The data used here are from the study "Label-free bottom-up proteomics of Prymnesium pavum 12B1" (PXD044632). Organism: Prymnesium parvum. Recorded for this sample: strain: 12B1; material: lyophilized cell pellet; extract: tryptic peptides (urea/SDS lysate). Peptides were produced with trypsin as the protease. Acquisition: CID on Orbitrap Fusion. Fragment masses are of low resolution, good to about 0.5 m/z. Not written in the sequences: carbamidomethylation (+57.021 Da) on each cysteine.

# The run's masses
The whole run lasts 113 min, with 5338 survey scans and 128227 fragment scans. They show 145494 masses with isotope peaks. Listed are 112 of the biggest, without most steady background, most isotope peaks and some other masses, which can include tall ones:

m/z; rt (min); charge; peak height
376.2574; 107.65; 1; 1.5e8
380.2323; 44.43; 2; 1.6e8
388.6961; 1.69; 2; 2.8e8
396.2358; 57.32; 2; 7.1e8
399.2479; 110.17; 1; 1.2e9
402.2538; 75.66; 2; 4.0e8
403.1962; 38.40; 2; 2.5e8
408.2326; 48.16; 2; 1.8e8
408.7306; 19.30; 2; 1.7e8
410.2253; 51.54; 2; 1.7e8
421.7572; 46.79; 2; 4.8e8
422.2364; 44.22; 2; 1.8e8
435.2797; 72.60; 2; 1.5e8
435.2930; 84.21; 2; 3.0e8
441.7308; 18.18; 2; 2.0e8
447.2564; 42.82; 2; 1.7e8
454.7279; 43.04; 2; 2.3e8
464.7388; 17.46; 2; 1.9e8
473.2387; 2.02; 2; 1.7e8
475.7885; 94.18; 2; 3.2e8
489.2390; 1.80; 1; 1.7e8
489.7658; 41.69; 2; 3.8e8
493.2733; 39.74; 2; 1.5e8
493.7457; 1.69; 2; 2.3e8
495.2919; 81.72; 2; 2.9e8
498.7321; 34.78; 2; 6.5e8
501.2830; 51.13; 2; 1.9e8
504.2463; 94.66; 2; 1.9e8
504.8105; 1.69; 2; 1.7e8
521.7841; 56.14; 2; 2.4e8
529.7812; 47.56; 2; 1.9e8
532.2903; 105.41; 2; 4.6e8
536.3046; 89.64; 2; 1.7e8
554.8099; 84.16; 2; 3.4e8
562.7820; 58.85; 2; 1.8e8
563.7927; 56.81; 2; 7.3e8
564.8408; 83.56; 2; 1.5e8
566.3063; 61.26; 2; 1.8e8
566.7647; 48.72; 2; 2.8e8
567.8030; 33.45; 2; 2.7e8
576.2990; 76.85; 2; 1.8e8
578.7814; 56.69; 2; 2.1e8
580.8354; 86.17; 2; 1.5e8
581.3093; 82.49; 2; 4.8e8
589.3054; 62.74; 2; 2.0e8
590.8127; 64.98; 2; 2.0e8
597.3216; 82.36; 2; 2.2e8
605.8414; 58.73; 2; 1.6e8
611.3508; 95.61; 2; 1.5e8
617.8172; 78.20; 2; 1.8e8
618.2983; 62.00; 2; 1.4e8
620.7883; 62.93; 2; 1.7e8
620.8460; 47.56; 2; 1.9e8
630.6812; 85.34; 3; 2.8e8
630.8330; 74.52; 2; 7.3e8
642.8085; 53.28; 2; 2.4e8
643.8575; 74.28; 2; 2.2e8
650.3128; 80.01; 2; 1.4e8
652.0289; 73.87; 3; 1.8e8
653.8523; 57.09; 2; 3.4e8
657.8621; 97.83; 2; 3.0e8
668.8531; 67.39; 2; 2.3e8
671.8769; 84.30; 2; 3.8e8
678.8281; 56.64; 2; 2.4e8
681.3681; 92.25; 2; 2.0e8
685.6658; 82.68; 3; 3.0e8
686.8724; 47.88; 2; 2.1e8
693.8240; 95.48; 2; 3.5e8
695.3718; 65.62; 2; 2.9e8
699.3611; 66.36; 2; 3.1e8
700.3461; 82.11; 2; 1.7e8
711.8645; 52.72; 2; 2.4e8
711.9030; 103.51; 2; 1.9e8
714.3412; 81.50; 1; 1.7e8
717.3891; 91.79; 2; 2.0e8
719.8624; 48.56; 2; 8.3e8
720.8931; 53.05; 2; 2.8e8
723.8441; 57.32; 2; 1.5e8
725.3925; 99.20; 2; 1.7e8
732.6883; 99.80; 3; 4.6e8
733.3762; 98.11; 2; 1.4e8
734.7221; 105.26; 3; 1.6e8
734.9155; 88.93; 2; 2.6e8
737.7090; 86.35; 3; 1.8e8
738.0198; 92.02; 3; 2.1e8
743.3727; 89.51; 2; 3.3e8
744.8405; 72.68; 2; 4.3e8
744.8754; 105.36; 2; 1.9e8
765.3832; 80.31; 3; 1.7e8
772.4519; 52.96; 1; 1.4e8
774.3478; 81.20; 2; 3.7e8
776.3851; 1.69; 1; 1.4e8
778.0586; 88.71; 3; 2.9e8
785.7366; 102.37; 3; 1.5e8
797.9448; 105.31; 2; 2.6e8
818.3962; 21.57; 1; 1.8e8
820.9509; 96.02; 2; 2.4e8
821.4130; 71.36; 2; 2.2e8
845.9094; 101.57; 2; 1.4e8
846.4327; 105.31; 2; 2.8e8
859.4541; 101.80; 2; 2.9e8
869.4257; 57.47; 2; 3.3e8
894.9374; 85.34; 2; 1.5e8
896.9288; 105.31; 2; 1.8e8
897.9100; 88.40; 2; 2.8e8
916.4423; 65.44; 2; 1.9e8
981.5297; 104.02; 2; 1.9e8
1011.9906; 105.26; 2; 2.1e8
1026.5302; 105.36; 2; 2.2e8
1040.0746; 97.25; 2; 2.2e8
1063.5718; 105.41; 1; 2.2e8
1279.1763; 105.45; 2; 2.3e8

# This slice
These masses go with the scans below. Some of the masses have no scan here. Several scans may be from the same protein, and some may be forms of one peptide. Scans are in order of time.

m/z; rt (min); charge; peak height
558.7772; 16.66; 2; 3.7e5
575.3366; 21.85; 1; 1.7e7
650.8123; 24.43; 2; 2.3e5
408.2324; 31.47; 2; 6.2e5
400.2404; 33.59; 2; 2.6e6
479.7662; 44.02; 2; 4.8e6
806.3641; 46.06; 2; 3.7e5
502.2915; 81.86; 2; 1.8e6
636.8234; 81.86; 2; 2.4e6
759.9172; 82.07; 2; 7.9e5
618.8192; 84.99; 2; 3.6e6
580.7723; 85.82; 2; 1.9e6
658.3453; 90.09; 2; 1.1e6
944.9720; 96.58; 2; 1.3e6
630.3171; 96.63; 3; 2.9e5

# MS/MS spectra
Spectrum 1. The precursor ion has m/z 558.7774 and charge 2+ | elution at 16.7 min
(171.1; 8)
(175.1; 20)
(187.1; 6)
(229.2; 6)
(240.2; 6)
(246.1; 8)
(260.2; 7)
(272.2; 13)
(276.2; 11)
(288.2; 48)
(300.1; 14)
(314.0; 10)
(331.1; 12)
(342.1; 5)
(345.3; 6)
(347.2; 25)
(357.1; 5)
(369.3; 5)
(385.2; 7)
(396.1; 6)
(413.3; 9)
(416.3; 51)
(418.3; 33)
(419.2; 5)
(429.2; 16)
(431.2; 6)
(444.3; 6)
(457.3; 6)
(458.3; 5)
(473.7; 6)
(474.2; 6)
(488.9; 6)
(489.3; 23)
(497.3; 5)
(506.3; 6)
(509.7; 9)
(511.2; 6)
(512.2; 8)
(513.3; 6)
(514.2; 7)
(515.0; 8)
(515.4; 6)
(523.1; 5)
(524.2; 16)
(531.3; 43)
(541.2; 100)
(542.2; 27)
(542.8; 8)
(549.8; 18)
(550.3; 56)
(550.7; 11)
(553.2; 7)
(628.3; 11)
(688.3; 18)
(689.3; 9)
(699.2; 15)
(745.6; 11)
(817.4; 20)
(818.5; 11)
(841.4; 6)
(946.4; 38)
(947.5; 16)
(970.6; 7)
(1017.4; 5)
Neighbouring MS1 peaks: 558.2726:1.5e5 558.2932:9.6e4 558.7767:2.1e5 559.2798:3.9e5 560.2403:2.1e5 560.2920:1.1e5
What each peak is:
276.2 y2 +EK
347.2 y3 +A
418.3 y4 +A
489.3 y5 +A
688.3 y7 +QA
817.4 y8 +E
946.4 y9 +E
473.7 y9 2+
1017.4 y10 +A
509.7 y10 2+
171.1 b2 +VA
300.1 b3 +E
429.2 b4 +E
628.3 b6 +QA
699.2 b7 +A
841.4 b9 +AA
970.6 b10 +E
272.2 a3
549.8 prec-H2O 2+
419.2 y4 isotope
689.3 y7 isotope
818.5 y8 isotope
947.5 y9 isotope
Rank 1: VAEEQAAAAEK
Confidence: 99%

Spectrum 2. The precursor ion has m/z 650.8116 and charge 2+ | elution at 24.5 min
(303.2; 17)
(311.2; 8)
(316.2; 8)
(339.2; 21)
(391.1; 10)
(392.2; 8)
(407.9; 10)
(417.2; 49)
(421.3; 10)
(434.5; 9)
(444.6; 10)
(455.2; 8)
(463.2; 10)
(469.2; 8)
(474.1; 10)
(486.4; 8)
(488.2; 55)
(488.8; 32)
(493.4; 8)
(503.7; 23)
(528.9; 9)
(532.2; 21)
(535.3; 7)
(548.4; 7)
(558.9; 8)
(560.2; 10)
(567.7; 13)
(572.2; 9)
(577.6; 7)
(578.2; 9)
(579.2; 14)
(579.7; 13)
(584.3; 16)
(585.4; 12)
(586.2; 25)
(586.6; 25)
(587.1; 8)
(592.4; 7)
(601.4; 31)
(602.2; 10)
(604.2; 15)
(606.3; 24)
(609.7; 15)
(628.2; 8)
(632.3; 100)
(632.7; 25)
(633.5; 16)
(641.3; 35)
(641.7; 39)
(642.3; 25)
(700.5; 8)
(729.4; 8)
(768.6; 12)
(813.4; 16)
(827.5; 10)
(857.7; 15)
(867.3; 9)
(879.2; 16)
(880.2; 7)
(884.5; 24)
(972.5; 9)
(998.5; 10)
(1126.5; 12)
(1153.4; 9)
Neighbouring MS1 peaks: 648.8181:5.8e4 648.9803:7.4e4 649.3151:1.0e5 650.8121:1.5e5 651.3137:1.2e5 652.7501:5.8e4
What each peak is:
303.2 y2 +QR
417.2 y3 +N
488.2 y4 +A
601.4 y5 +L
729.4 y6 +Q
493.4 y8 2+ +QQ
316.2 b3 +ADE
572.2 b5 +QQ
700.5 b6 +Q
813.4 b7 +L
884.5 b8 +A
998.5 b9 +N
1126.5 b10 +Q
584.3 y5-NH3
641.7 prec-H2O 2+
Rank 1: ADEQQQLANQR
Confidence: 99%

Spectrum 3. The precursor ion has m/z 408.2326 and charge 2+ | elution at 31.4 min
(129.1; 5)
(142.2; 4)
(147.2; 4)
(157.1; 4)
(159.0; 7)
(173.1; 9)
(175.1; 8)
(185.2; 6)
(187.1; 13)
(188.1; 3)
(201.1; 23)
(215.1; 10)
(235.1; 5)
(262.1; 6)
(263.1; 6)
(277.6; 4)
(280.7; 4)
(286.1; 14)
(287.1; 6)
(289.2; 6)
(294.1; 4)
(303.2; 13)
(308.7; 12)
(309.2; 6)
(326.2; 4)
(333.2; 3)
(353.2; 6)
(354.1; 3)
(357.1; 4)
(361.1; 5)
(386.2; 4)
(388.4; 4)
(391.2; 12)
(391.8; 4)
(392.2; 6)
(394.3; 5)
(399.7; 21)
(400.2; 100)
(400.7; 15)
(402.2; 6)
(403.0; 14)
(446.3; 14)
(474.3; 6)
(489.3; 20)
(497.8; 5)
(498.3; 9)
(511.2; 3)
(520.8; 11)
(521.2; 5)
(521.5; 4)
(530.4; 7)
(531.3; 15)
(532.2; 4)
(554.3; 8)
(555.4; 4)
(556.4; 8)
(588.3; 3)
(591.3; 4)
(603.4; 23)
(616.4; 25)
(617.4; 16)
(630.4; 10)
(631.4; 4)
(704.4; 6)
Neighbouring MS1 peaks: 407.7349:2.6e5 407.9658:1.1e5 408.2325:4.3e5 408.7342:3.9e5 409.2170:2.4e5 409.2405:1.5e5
What each peak is: -
Rank 1: unidentified

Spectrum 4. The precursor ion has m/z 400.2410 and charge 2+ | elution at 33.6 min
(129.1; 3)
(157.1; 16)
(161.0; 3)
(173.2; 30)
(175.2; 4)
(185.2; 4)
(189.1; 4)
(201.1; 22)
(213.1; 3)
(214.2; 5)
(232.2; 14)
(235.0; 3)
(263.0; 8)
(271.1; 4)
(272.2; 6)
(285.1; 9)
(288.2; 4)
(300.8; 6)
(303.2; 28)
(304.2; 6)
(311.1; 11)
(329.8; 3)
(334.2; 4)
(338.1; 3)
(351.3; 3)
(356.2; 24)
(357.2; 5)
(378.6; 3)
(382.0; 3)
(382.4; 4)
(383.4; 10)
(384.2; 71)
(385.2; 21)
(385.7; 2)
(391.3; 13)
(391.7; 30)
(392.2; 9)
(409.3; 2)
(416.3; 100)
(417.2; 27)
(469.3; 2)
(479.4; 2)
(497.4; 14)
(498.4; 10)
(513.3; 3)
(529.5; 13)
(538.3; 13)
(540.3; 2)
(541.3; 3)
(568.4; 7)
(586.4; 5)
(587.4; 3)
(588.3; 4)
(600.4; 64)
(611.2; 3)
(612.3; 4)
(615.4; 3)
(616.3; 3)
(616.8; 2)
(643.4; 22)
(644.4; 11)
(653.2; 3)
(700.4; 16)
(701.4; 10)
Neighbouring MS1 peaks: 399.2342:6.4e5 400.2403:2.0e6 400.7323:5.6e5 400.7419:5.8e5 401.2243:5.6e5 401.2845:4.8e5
What each peak is:
175.2 y1 +R
232.2 y2 +G
303.2 y3 +A
416.3 y4 +I
529.5 y5 +I
586.4 y6 +G
643.4 y7 +G
700.4 y8 +G
157.1 b2 +VG
271.1 b4 +GG
384.2 b5 +I
497.4 b6 +I
568.4 b7 +A
129.1 a2
356.2 a5
469.3 a6
391.7 prec-H2O 2+
385.2 b5 isotope
417.2 y4 isotope
644.4 y7 isotope
Rank 1: VGGGIIAGR
Confidence: 99%

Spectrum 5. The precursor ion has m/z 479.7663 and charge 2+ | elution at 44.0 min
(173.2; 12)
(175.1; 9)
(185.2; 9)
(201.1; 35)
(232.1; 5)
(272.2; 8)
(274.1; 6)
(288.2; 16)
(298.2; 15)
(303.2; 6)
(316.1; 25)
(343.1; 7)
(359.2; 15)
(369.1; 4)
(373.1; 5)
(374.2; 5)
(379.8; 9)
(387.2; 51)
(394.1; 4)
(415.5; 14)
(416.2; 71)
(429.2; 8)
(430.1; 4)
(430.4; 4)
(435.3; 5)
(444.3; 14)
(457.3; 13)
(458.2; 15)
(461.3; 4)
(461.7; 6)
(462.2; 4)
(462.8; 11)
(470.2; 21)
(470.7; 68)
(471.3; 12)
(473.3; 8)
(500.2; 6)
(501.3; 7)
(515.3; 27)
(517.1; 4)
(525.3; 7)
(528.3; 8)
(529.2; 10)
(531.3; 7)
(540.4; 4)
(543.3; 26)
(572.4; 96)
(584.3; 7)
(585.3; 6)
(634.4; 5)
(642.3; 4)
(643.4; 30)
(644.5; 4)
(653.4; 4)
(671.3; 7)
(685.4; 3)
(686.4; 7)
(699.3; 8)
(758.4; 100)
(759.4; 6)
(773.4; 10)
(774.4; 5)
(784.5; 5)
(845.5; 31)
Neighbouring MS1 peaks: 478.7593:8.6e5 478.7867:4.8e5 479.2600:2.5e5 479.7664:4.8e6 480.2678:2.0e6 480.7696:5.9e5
What each peak is:
175.1 y1 +R
288.2 y2 +L
416.2 y3 +Q
515.3 y4 +V
572.4 y5 +G
643.4 y6 +A
758.4 y7 +D
379.8 y7 2+
845.5 y8 +S
201.1 b2 +LS
316.1 b3 +D
387.2 b4 +A
444.3 b5 +G
543.3 b6 +V
671.3 b7 +Q
784.5 b8 +L
298.2 b3-H2O
369.1 b4-H2O
525.3 b6-H2O
653.4 b7-H2O
173.2 a2
359.2 a4
470.7 prec-H2O 2+
644.5 y6 isotope
759.4 y7 isotope
Rank 1: LSDAGVQLR
Confidence: 99%

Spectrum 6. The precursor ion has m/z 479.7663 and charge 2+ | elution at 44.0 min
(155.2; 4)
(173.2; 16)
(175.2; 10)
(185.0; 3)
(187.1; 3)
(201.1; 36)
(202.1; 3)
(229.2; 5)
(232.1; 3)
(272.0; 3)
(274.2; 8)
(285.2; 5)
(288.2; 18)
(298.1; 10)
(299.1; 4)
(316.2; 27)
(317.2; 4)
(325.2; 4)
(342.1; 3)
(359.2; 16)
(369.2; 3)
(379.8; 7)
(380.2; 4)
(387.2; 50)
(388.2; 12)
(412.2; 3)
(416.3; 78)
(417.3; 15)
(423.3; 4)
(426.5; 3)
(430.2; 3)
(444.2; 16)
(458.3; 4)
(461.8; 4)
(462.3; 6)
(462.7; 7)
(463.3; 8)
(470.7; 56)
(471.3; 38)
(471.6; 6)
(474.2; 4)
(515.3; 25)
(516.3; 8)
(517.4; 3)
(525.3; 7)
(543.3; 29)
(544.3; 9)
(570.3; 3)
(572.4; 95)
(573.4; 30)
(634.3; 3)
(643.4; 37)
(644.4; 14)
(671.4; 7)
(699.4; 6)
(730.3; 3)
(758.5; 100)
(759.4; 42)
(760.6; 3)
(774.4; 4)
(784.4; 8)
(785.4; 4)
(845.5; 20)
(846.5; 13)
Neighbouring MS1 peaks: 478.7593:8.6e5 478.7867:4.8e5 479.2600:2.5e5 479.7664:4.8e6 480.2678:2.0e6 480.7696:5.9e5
The same precursor as scan 5 and at about the same time. Shared peaks include that scan's y1, y3, y4, y5, y6, y7, y7 2+ and y8.
What each peak is:
175.2 y1 +R
416.3 y3 +QL
515.3 y4 +V
572.4 y5 +G
643.4 y6 +A
758.5 y7 +D
379.8 y7 2+
845.5 y8 +S
423.3 y8 2+
201.1 b2 +LS
316.2 b3 +D
387.2 b4 +A
444.2 b5 +G
543.3 b6 +V
671.4 b7 +Q
784.4 b8 +L
298.1 b3-H2O
369.2 b4-H2O
525.3 b6-H2O
173.2 a2
359.2 a4
288.2 y2 or a3
470.7 prec-H2O 2+
388.2 b4 isotope
417.3 y3 isotope
516.3 y4 isotope
544.3 b6 isotope
573.4 y5 isotope
644.4 y6 isotope
759.4 y7 isotope
785.4 b8 isotope
846.5 y8 isotope
Rank 1: LSDAGVQLR
Confidence: 99%

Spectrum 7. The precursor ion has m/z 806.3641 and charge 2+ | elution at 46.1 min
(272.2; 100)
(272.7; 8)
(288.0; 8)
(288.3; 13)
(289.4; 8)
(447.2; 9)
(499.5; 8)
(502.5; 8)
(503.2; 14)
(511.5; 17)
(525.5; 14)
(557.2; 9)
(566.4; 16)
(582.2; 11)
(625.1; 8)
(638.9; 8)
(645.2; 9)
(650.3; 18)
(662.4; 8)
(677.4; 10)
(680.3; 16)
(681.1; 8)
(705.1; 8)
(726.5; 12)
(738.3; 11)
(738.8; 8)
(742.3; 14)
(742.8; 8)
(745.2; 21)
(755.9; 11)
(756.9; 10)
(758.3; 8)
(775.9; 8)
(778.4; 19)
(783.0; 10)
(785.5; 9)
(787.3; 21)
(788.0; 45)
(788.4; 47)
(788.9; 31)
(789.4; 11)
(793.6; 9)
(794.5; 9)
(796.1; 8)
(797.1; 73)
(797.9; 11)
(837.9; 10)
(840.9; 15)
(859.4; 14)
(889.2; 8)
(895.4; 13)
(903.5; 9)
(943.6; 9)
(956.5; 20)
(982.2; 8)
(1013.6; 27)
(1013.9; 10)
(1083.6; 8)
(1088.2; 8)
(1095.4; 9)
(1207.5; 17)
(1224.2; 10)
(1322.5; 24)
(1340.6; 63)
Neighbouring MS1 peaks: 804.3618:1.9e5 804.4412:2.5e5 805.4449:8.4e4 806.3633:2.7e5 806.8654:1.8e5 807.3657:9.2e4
What each peak is:
272.2 y2 +PR
557.2 y5 +GID
859.4 y9
956.5 y10 +P
1013.6 y11 +G
742.3 y19 2+
1340.6 b18
582.2 b9-NH3
1095.4 b16-NH3
1207.5 b17-H2O
1322.5 b18-H2O
797.1 prec-H2O 2+
Rank 1: QGGGGGGGAGPGGGMGIDPR
Confidence: 90%

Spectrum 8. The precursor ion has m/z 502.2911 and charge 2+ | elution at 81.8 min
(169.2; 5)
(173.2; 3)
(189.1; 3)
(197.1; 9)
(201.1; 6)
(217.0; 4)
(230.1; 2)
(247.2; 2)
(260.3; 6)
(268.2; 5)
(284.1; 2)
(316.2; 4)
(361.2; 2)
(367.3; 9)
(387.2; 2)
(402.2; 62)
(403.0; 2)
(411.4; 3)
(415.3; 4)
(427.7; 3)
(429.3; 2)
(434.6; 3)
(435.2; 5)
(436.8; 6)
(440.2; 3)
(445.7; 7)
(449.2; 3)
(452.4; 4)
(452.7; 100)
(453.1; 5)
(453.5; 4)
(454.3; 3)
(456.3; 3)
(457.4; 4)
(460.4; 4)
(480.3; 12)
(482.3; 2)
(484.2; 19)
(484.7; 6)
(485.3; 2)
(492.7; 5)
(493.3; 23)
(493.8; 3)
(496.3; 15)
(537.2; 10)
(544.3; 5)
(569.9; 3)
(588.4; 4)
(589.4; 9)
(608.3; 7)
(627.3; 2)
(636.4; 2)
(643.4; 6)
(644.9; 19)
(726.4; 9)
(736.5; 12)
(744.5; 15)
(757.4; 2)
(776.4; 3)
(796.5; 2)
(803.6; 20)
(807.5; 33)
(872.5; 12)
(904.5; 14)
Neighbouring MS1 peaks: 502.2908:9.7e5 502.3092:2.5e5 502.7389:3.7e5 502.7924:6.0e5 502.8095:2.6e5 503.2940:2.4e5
What each peak is:
260.3 y2 +KL
361.2 y3 +T
460.4 y4 +V
589.4 y5 +E
736.5 y6 +F
807.5 y7 +A
904.5 y8 +P
452.7 y8 2+
197.1 b2 +VP
268.2 b3 +A
415.3 b4 +F
544.3 b5 +E
643.4 b6 +V
744.5 b7 +T
872.5 b8 +K
726.4 b7-H2O
169.2 a2
493.3 prec-H2O 2+
Rank 1: VPAFEVTKL
Confidence: 99%

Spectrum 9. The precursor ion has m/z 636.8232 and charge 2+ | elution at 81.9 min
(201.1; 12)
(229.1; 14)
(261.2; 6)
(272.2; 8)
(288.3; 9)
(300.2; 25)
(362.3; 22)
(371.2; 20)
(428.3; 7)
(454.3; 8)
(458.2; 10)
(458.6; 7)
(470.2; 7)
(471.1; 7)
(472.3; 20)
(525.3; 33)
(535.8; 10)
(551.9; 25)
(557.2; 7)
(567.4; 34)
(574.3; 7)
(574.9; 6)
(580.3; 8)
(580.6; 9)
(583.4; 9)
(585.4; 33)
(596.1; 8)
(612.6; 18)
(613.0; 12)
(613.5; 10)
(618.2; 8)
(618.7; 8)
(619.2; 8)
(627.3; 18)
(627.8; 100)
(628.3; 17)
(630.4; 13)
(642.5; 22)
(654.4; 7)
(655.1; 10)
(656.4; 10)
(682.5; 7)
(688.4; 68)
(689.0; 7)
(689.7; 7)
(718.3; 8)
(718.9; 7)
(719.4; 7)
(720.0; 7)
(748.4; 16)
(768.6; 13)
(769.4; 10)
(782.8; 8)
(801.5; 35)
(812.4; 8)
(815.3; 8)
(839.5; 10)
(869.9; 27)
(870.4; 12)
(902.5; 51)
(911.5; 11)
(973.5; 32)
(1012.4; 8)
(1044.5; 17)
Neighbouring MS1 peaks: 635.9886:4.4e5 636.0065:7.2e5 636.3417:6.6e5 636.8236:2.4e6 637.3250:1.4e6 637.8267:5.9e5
What each peak is:
362.3 y3 +NTK
525.3 y4 +Y
688.4 y5 +Y
801.5 y6 +L
902.5 y7 +T
973.5 y8 +A
1044.5 y9 +A
229.1 b2 +DL
300.2 b3 +A
371.2 b4 +A
472.3 b5 +T
585.4 b6 +L
748.4 b7 +Y
911.5 b8 +Y
454.3 b5-H2O
567.4 b6-H2O
201.1 a2
272.2 a3
627.8 prec-H2O 2+
Rank 1: DLAATLYYNTK
Confidence: 99%

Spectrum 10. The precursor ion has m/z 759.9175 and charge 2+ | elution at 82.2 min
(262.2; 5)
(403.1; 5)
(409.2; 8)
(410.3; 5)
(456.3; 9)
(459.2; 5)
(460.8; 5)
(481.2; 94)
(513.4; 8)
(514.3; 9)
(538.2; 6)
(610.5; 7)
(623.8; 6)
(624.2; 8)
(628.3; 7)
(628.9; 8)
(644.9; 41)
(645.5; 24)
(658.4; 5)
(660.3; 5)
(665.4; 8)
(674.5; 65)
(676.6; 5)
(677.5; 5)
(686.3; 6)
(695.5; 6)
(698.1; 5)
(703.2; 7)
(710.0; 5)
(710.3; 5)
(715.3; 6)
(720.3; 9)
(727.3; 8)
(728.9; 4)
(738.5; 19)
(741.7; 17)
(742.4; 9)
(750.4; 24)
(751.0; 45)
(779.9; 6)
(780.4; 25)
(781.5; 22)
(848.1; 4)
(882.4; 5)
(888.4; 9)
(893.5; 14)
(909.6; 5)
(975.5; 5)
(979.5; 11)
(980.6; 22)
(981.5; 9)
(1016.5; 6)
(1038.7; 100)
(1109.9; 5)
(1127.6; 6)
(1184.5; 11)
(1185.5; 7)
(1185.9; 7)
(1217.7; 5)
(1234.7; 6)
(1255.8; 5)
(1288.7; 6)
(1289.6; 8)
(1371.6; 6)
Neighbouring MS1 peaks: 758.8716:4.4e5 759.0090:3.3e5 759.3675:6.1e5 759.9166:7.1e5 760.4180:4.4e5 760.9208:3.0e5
What each peak is:
481.2 y5
909.6 y9
610.5 b6
738.5 b7 +Q
882.4 b9 +GS
1038.7 b10 +R
665.4 b13 2+ +PPP
1217.7 y12-H2O
751.0 prec-H2O 2+
Rank 1: GLLNVIQGSRPPPGN
Confidence: 90%

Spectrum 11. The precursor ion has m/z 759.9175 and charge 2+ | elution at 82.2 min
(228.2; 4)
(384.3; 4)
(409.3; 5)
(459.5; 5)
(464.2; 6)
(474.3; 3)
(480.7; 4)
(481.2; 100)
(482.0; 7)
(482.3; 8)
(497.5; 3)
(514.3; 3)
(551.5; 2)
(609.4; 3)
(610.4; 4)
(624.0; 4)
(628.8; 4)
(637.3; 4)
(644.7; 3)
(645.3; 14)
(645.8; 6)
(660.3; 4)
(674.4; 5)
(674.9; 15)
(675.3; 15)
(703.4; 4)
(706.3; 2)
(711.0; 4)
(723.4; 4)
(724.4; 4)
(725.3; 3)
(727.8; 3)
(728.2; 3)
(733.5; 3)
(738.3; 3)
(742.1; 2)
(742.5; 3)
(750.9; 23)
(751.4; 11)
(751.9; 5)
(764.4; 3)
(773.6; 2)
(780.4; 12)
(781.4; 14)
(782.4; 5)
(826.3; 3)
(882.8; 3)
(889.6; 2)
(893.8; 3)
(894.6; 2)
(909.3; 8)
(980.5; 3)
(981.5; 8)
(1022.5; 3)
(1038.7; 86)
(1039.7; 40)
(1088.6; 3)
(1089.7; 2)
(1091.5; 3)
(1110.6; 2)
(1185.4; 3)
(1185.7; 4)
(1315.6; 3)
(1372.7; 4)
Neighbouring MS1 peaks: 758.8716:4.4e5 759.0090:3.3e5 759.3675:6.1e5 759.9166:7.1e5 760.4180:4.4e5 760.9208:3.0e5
Same precursor as scan 10 and at about the same time. Recurring here: that scan's b6, b10 and y5.
What each peak is:
384.3 y4
481.2 y5 +P
637.3 y6 +R
724.4 y7 +S
781.4 y8 +G
675.3 y13 2+
497.5 b5
610.4 b6 +I
1038.7 b10
464.2 y5-NH3
706.3 y7-H2O
764.4 y8-NH3
750.9 prec-H2O 2+
782.4 y8 isotope
1039.7 b10 isotope
Rank 1: GLLNVIQGSRPPPGN
Confidence: 99%

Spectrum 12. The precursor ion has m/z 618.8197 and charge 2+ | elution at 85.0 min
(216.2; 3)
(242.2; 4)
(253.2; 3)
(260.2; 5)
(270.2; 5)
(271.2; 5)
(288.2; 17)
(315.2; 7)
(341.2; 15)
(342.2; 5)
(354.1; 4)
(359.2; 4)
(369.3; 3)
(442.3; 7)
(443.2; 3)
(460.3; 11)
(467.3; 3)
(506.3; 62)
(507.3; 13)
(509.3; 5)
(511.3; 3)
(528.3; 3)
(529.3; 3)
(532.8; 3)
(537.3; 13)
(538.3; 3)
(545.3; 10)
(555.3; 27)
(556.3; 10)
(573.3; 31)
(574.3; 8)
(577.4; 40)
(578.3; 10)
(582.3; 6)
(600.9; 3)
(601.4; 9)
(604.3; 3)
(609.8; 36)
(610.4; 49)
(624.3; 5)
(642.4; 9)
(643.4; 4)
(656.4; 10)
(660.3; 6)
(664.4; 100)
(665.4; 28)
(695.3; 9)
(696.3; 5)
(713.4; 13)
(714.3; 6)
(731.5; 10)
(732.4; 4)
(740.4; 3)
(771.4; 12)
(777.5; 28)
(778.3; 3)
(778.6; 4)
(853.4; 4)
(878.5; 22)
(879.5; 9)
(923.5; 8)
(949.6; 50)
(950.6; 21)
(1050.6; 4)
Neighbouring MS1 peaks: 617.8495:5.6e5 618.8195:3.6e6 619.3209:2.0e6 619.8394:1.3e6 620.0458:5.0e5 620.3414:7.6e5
What each peak is:
506.3 y4
577.4 y5 +A
664.4 y6 +S
777.5 y7 +L
878.5 y8 +T
949.6 y9 +A
1050.6 y10 +T
288.2 b2 +WT
359.2 b3 +A
460.3 b4 +T
573.3 b5 +L
660.3 b6 +S
731.5 b7 +A
270.2 b2-H2O
341.2 b3-H2O
442.3 b4-H2O
555.3 b5-H2O
642.4 b6-H2O
713.4 b7-H2O
260.2 a2
545.3 a5
609.8 prec-H2O 2+
507.3 y4 isotope
556.3 b5-H2O isotope
574.3 b5 isotope
578.3 y5 isotope
643.4 b6-H2O isotope
665.4 y6 isotope
714.3 b7-H2O isotope
732.4 b7 isotope
778.3 y7 isotope
879.5 y8 isotope
950.6 y9 isotope
Rank 1: WTATLSAPFSR
Confidence: 99%

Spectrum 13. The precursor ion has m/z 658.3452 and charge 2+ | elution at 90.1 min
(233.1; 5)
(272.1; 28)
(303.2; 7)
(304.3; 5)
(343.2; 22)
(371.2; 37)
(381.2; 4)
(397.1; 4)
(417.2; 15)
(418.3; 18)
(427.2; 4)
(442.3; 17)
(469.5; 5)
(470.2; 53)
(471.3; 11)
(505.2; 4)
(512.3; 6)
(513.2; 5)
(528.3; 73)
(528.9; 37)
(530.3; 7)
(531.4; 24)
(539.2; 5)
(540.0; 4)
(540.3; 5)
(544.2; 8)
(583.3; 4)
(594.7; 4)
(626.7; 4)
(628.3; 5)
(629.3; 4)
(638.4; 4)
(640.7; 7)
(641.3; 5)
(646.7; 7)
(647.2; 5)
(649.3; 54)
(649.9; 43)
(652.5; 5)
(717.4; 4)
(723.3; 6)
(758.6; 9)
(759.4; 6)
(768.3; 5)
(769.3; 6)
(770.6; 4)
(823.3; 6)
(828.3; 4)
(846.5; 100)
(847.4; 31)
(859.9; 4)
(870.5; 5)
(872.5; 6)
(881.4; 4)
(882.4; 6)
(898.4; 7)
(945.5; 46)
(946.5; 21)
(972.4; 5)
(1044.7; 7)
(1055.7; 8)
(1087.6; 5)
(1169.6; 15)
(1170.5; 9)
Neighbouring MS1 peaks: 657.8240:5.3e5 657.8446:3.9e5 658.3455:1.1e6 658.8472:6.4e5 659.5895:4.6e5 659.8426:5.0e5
What each peak is:
303.2 y3 +GVK
418.3 y4 +D
531.4 y5 +I
846.5 y7 +WE
945.5 y8 +V
1044.7 y9 +V
272.1 b3 +VGD
371.2 b4 +V
470.2 b5 +V
898.4 b8 +WEI
1169.6 b11 +DGV
638.4 b6-H2O
343.2 a4
442.3 a5
628.3 a6
870.5 a8
649.3 prec-H2O 2+
471.3 b5 isotope
847.4 y7 isotope
946.5 y8 isotope
1170.5 b11 isotope
Rank 1: VGDVVWEIDGVK
Confidence: 99%

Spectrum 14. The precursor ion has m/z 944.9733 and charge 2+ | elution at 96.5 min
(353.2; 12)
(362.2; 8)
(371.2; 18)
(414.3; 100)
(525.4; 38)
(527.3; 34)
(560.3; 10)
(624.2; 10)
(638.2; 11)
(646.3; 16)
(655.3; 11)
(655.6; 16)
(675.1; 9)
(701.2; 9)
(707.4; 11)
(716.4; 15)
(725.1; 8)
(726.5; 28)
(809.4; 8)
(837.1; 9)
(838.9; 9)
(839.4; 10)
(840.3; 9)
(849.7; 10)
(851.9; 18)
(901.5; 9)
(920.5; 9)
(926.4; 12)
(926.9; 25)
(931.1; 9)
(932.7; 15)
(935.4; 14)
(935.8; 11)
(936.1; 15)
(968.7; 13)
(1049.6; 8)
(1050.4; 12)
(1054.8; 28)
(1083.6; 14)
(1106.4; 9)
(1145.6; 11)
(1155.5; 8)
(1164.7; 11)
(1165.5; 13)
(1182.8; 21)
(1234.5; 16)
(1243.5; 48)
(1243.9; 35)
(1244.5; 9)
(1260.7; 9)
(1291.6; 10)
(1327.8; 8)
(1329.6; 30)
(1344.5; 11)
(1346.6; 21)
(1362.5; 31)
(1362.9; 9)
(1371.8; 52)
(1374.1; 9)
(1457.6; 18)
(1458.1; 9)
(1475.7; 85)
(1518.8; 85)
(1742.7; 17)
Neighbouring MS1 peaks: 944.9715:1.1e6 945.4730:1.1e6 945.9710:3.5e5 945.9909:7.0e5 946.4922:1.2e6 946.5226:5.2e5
What each peak is:
414.3 y4
527.3 y5 +L
655.3 y6 +Q
726.5 y7 +A
839.4 y8 +L
968.7 y9 +E
1083.6 y10 +D
1243.5 y11 +C
1371.8 y12 +Q
1518.8 y13 +F
809.4 y14 2+ +V
901.5 y16 2+ +PS
371.2 b4
646.3 b6 +FQ
1050.4 b9 +CDE
1234.5 b11 +LA
1362.5 b12 +Q
1475.7 b13 +L
353.2 b4-H2O
1145.6 b10-H2O
936.1 prec-H2O 2+
Rank 1: SPSVFQCDELAQLPAVK
Confidence: 99%

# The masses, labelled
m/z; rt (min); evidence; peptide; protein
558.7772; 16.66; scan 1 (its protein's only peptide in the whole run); VAEEQAAAAEK; Suppressor of forked domain-containing protein (A0AB34IND0) (rests on one peptide)
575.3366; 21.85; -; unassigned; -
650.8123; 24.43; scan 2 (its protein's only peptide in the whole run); ADEQQQLANQR; Mediator complex subunit 15 KIX domain-containing protein (A0AB34IXI8) (rests on one peptide)
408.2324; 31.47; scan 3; unassigned; -
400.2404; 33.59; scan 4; VGGGIIAGR; Uncharacterized protein (A0AB34JM08)
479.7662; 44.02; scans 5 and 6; LSDAGVQLR; Uncharacterized protein (A0AB34J629)
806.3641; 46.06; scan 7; QGGGGGGGAGPGGGMGIDPR; J domain-containing protein (A0AB34IRW8)
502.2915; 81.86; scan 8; VPAFEVTKL; Uncharacterized protein (A0AB34JM08)
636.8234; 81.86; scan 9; DLAATLYYNTK; Uncharacterized protein (A0AB34J629)
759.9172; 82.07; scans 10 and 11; GLLNVIQGSRPPPGN; Eukaryotic translation initiation factor 3 subunit M (A0AB34IWK1)
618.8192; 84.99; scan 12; WTATLSAPFSR; Uncharacterized protein (A0AB34J629)
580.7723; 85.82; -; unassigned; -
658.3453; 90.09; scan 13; VGDVVWEIDGVK; J domain-containing protein (A0AB34IRW8)
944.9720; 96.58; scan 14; SPSVFQCDELAQLPAVK; Eukaryotic translation initiation factor 3 subunit M (A0AB34IWK1)
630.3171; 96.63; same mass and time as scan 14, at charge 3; SPSVFQCDELAQLPAVK; Eukaryotic translation initiation factor 3 subunit M (A0AB34IWK1)

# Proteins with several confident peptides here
- Scans 4 and 8: 2 peptides of Uncharacterized protein (AB1Y20_017930, A0AB34JM08). These scans cover residues 182-190 and 352-360 of its 360 residues.
- Scans 5, 6, 9 and 12: 3 peptides of Uncharacterized protein (AB1Y20_005542, A0AB34J629). These scans cover residues 160-170 and 214-233 of its 238 residues.
- Scans 7 and 13: 2 peptides of J domain-containing protein (AB1Y20_010613, A0AB34IRW8). These scans cover residues 119-138 and 235-246 of its 429 residues.
- Scans 10, 11 and 14: 2 peptides of Eukaryotic translation initiation factor 3 subunit M (AB1Y20_004455, A0AB34IWK1). These scans cover residues 242-258 and 397-411 of its 411 residues.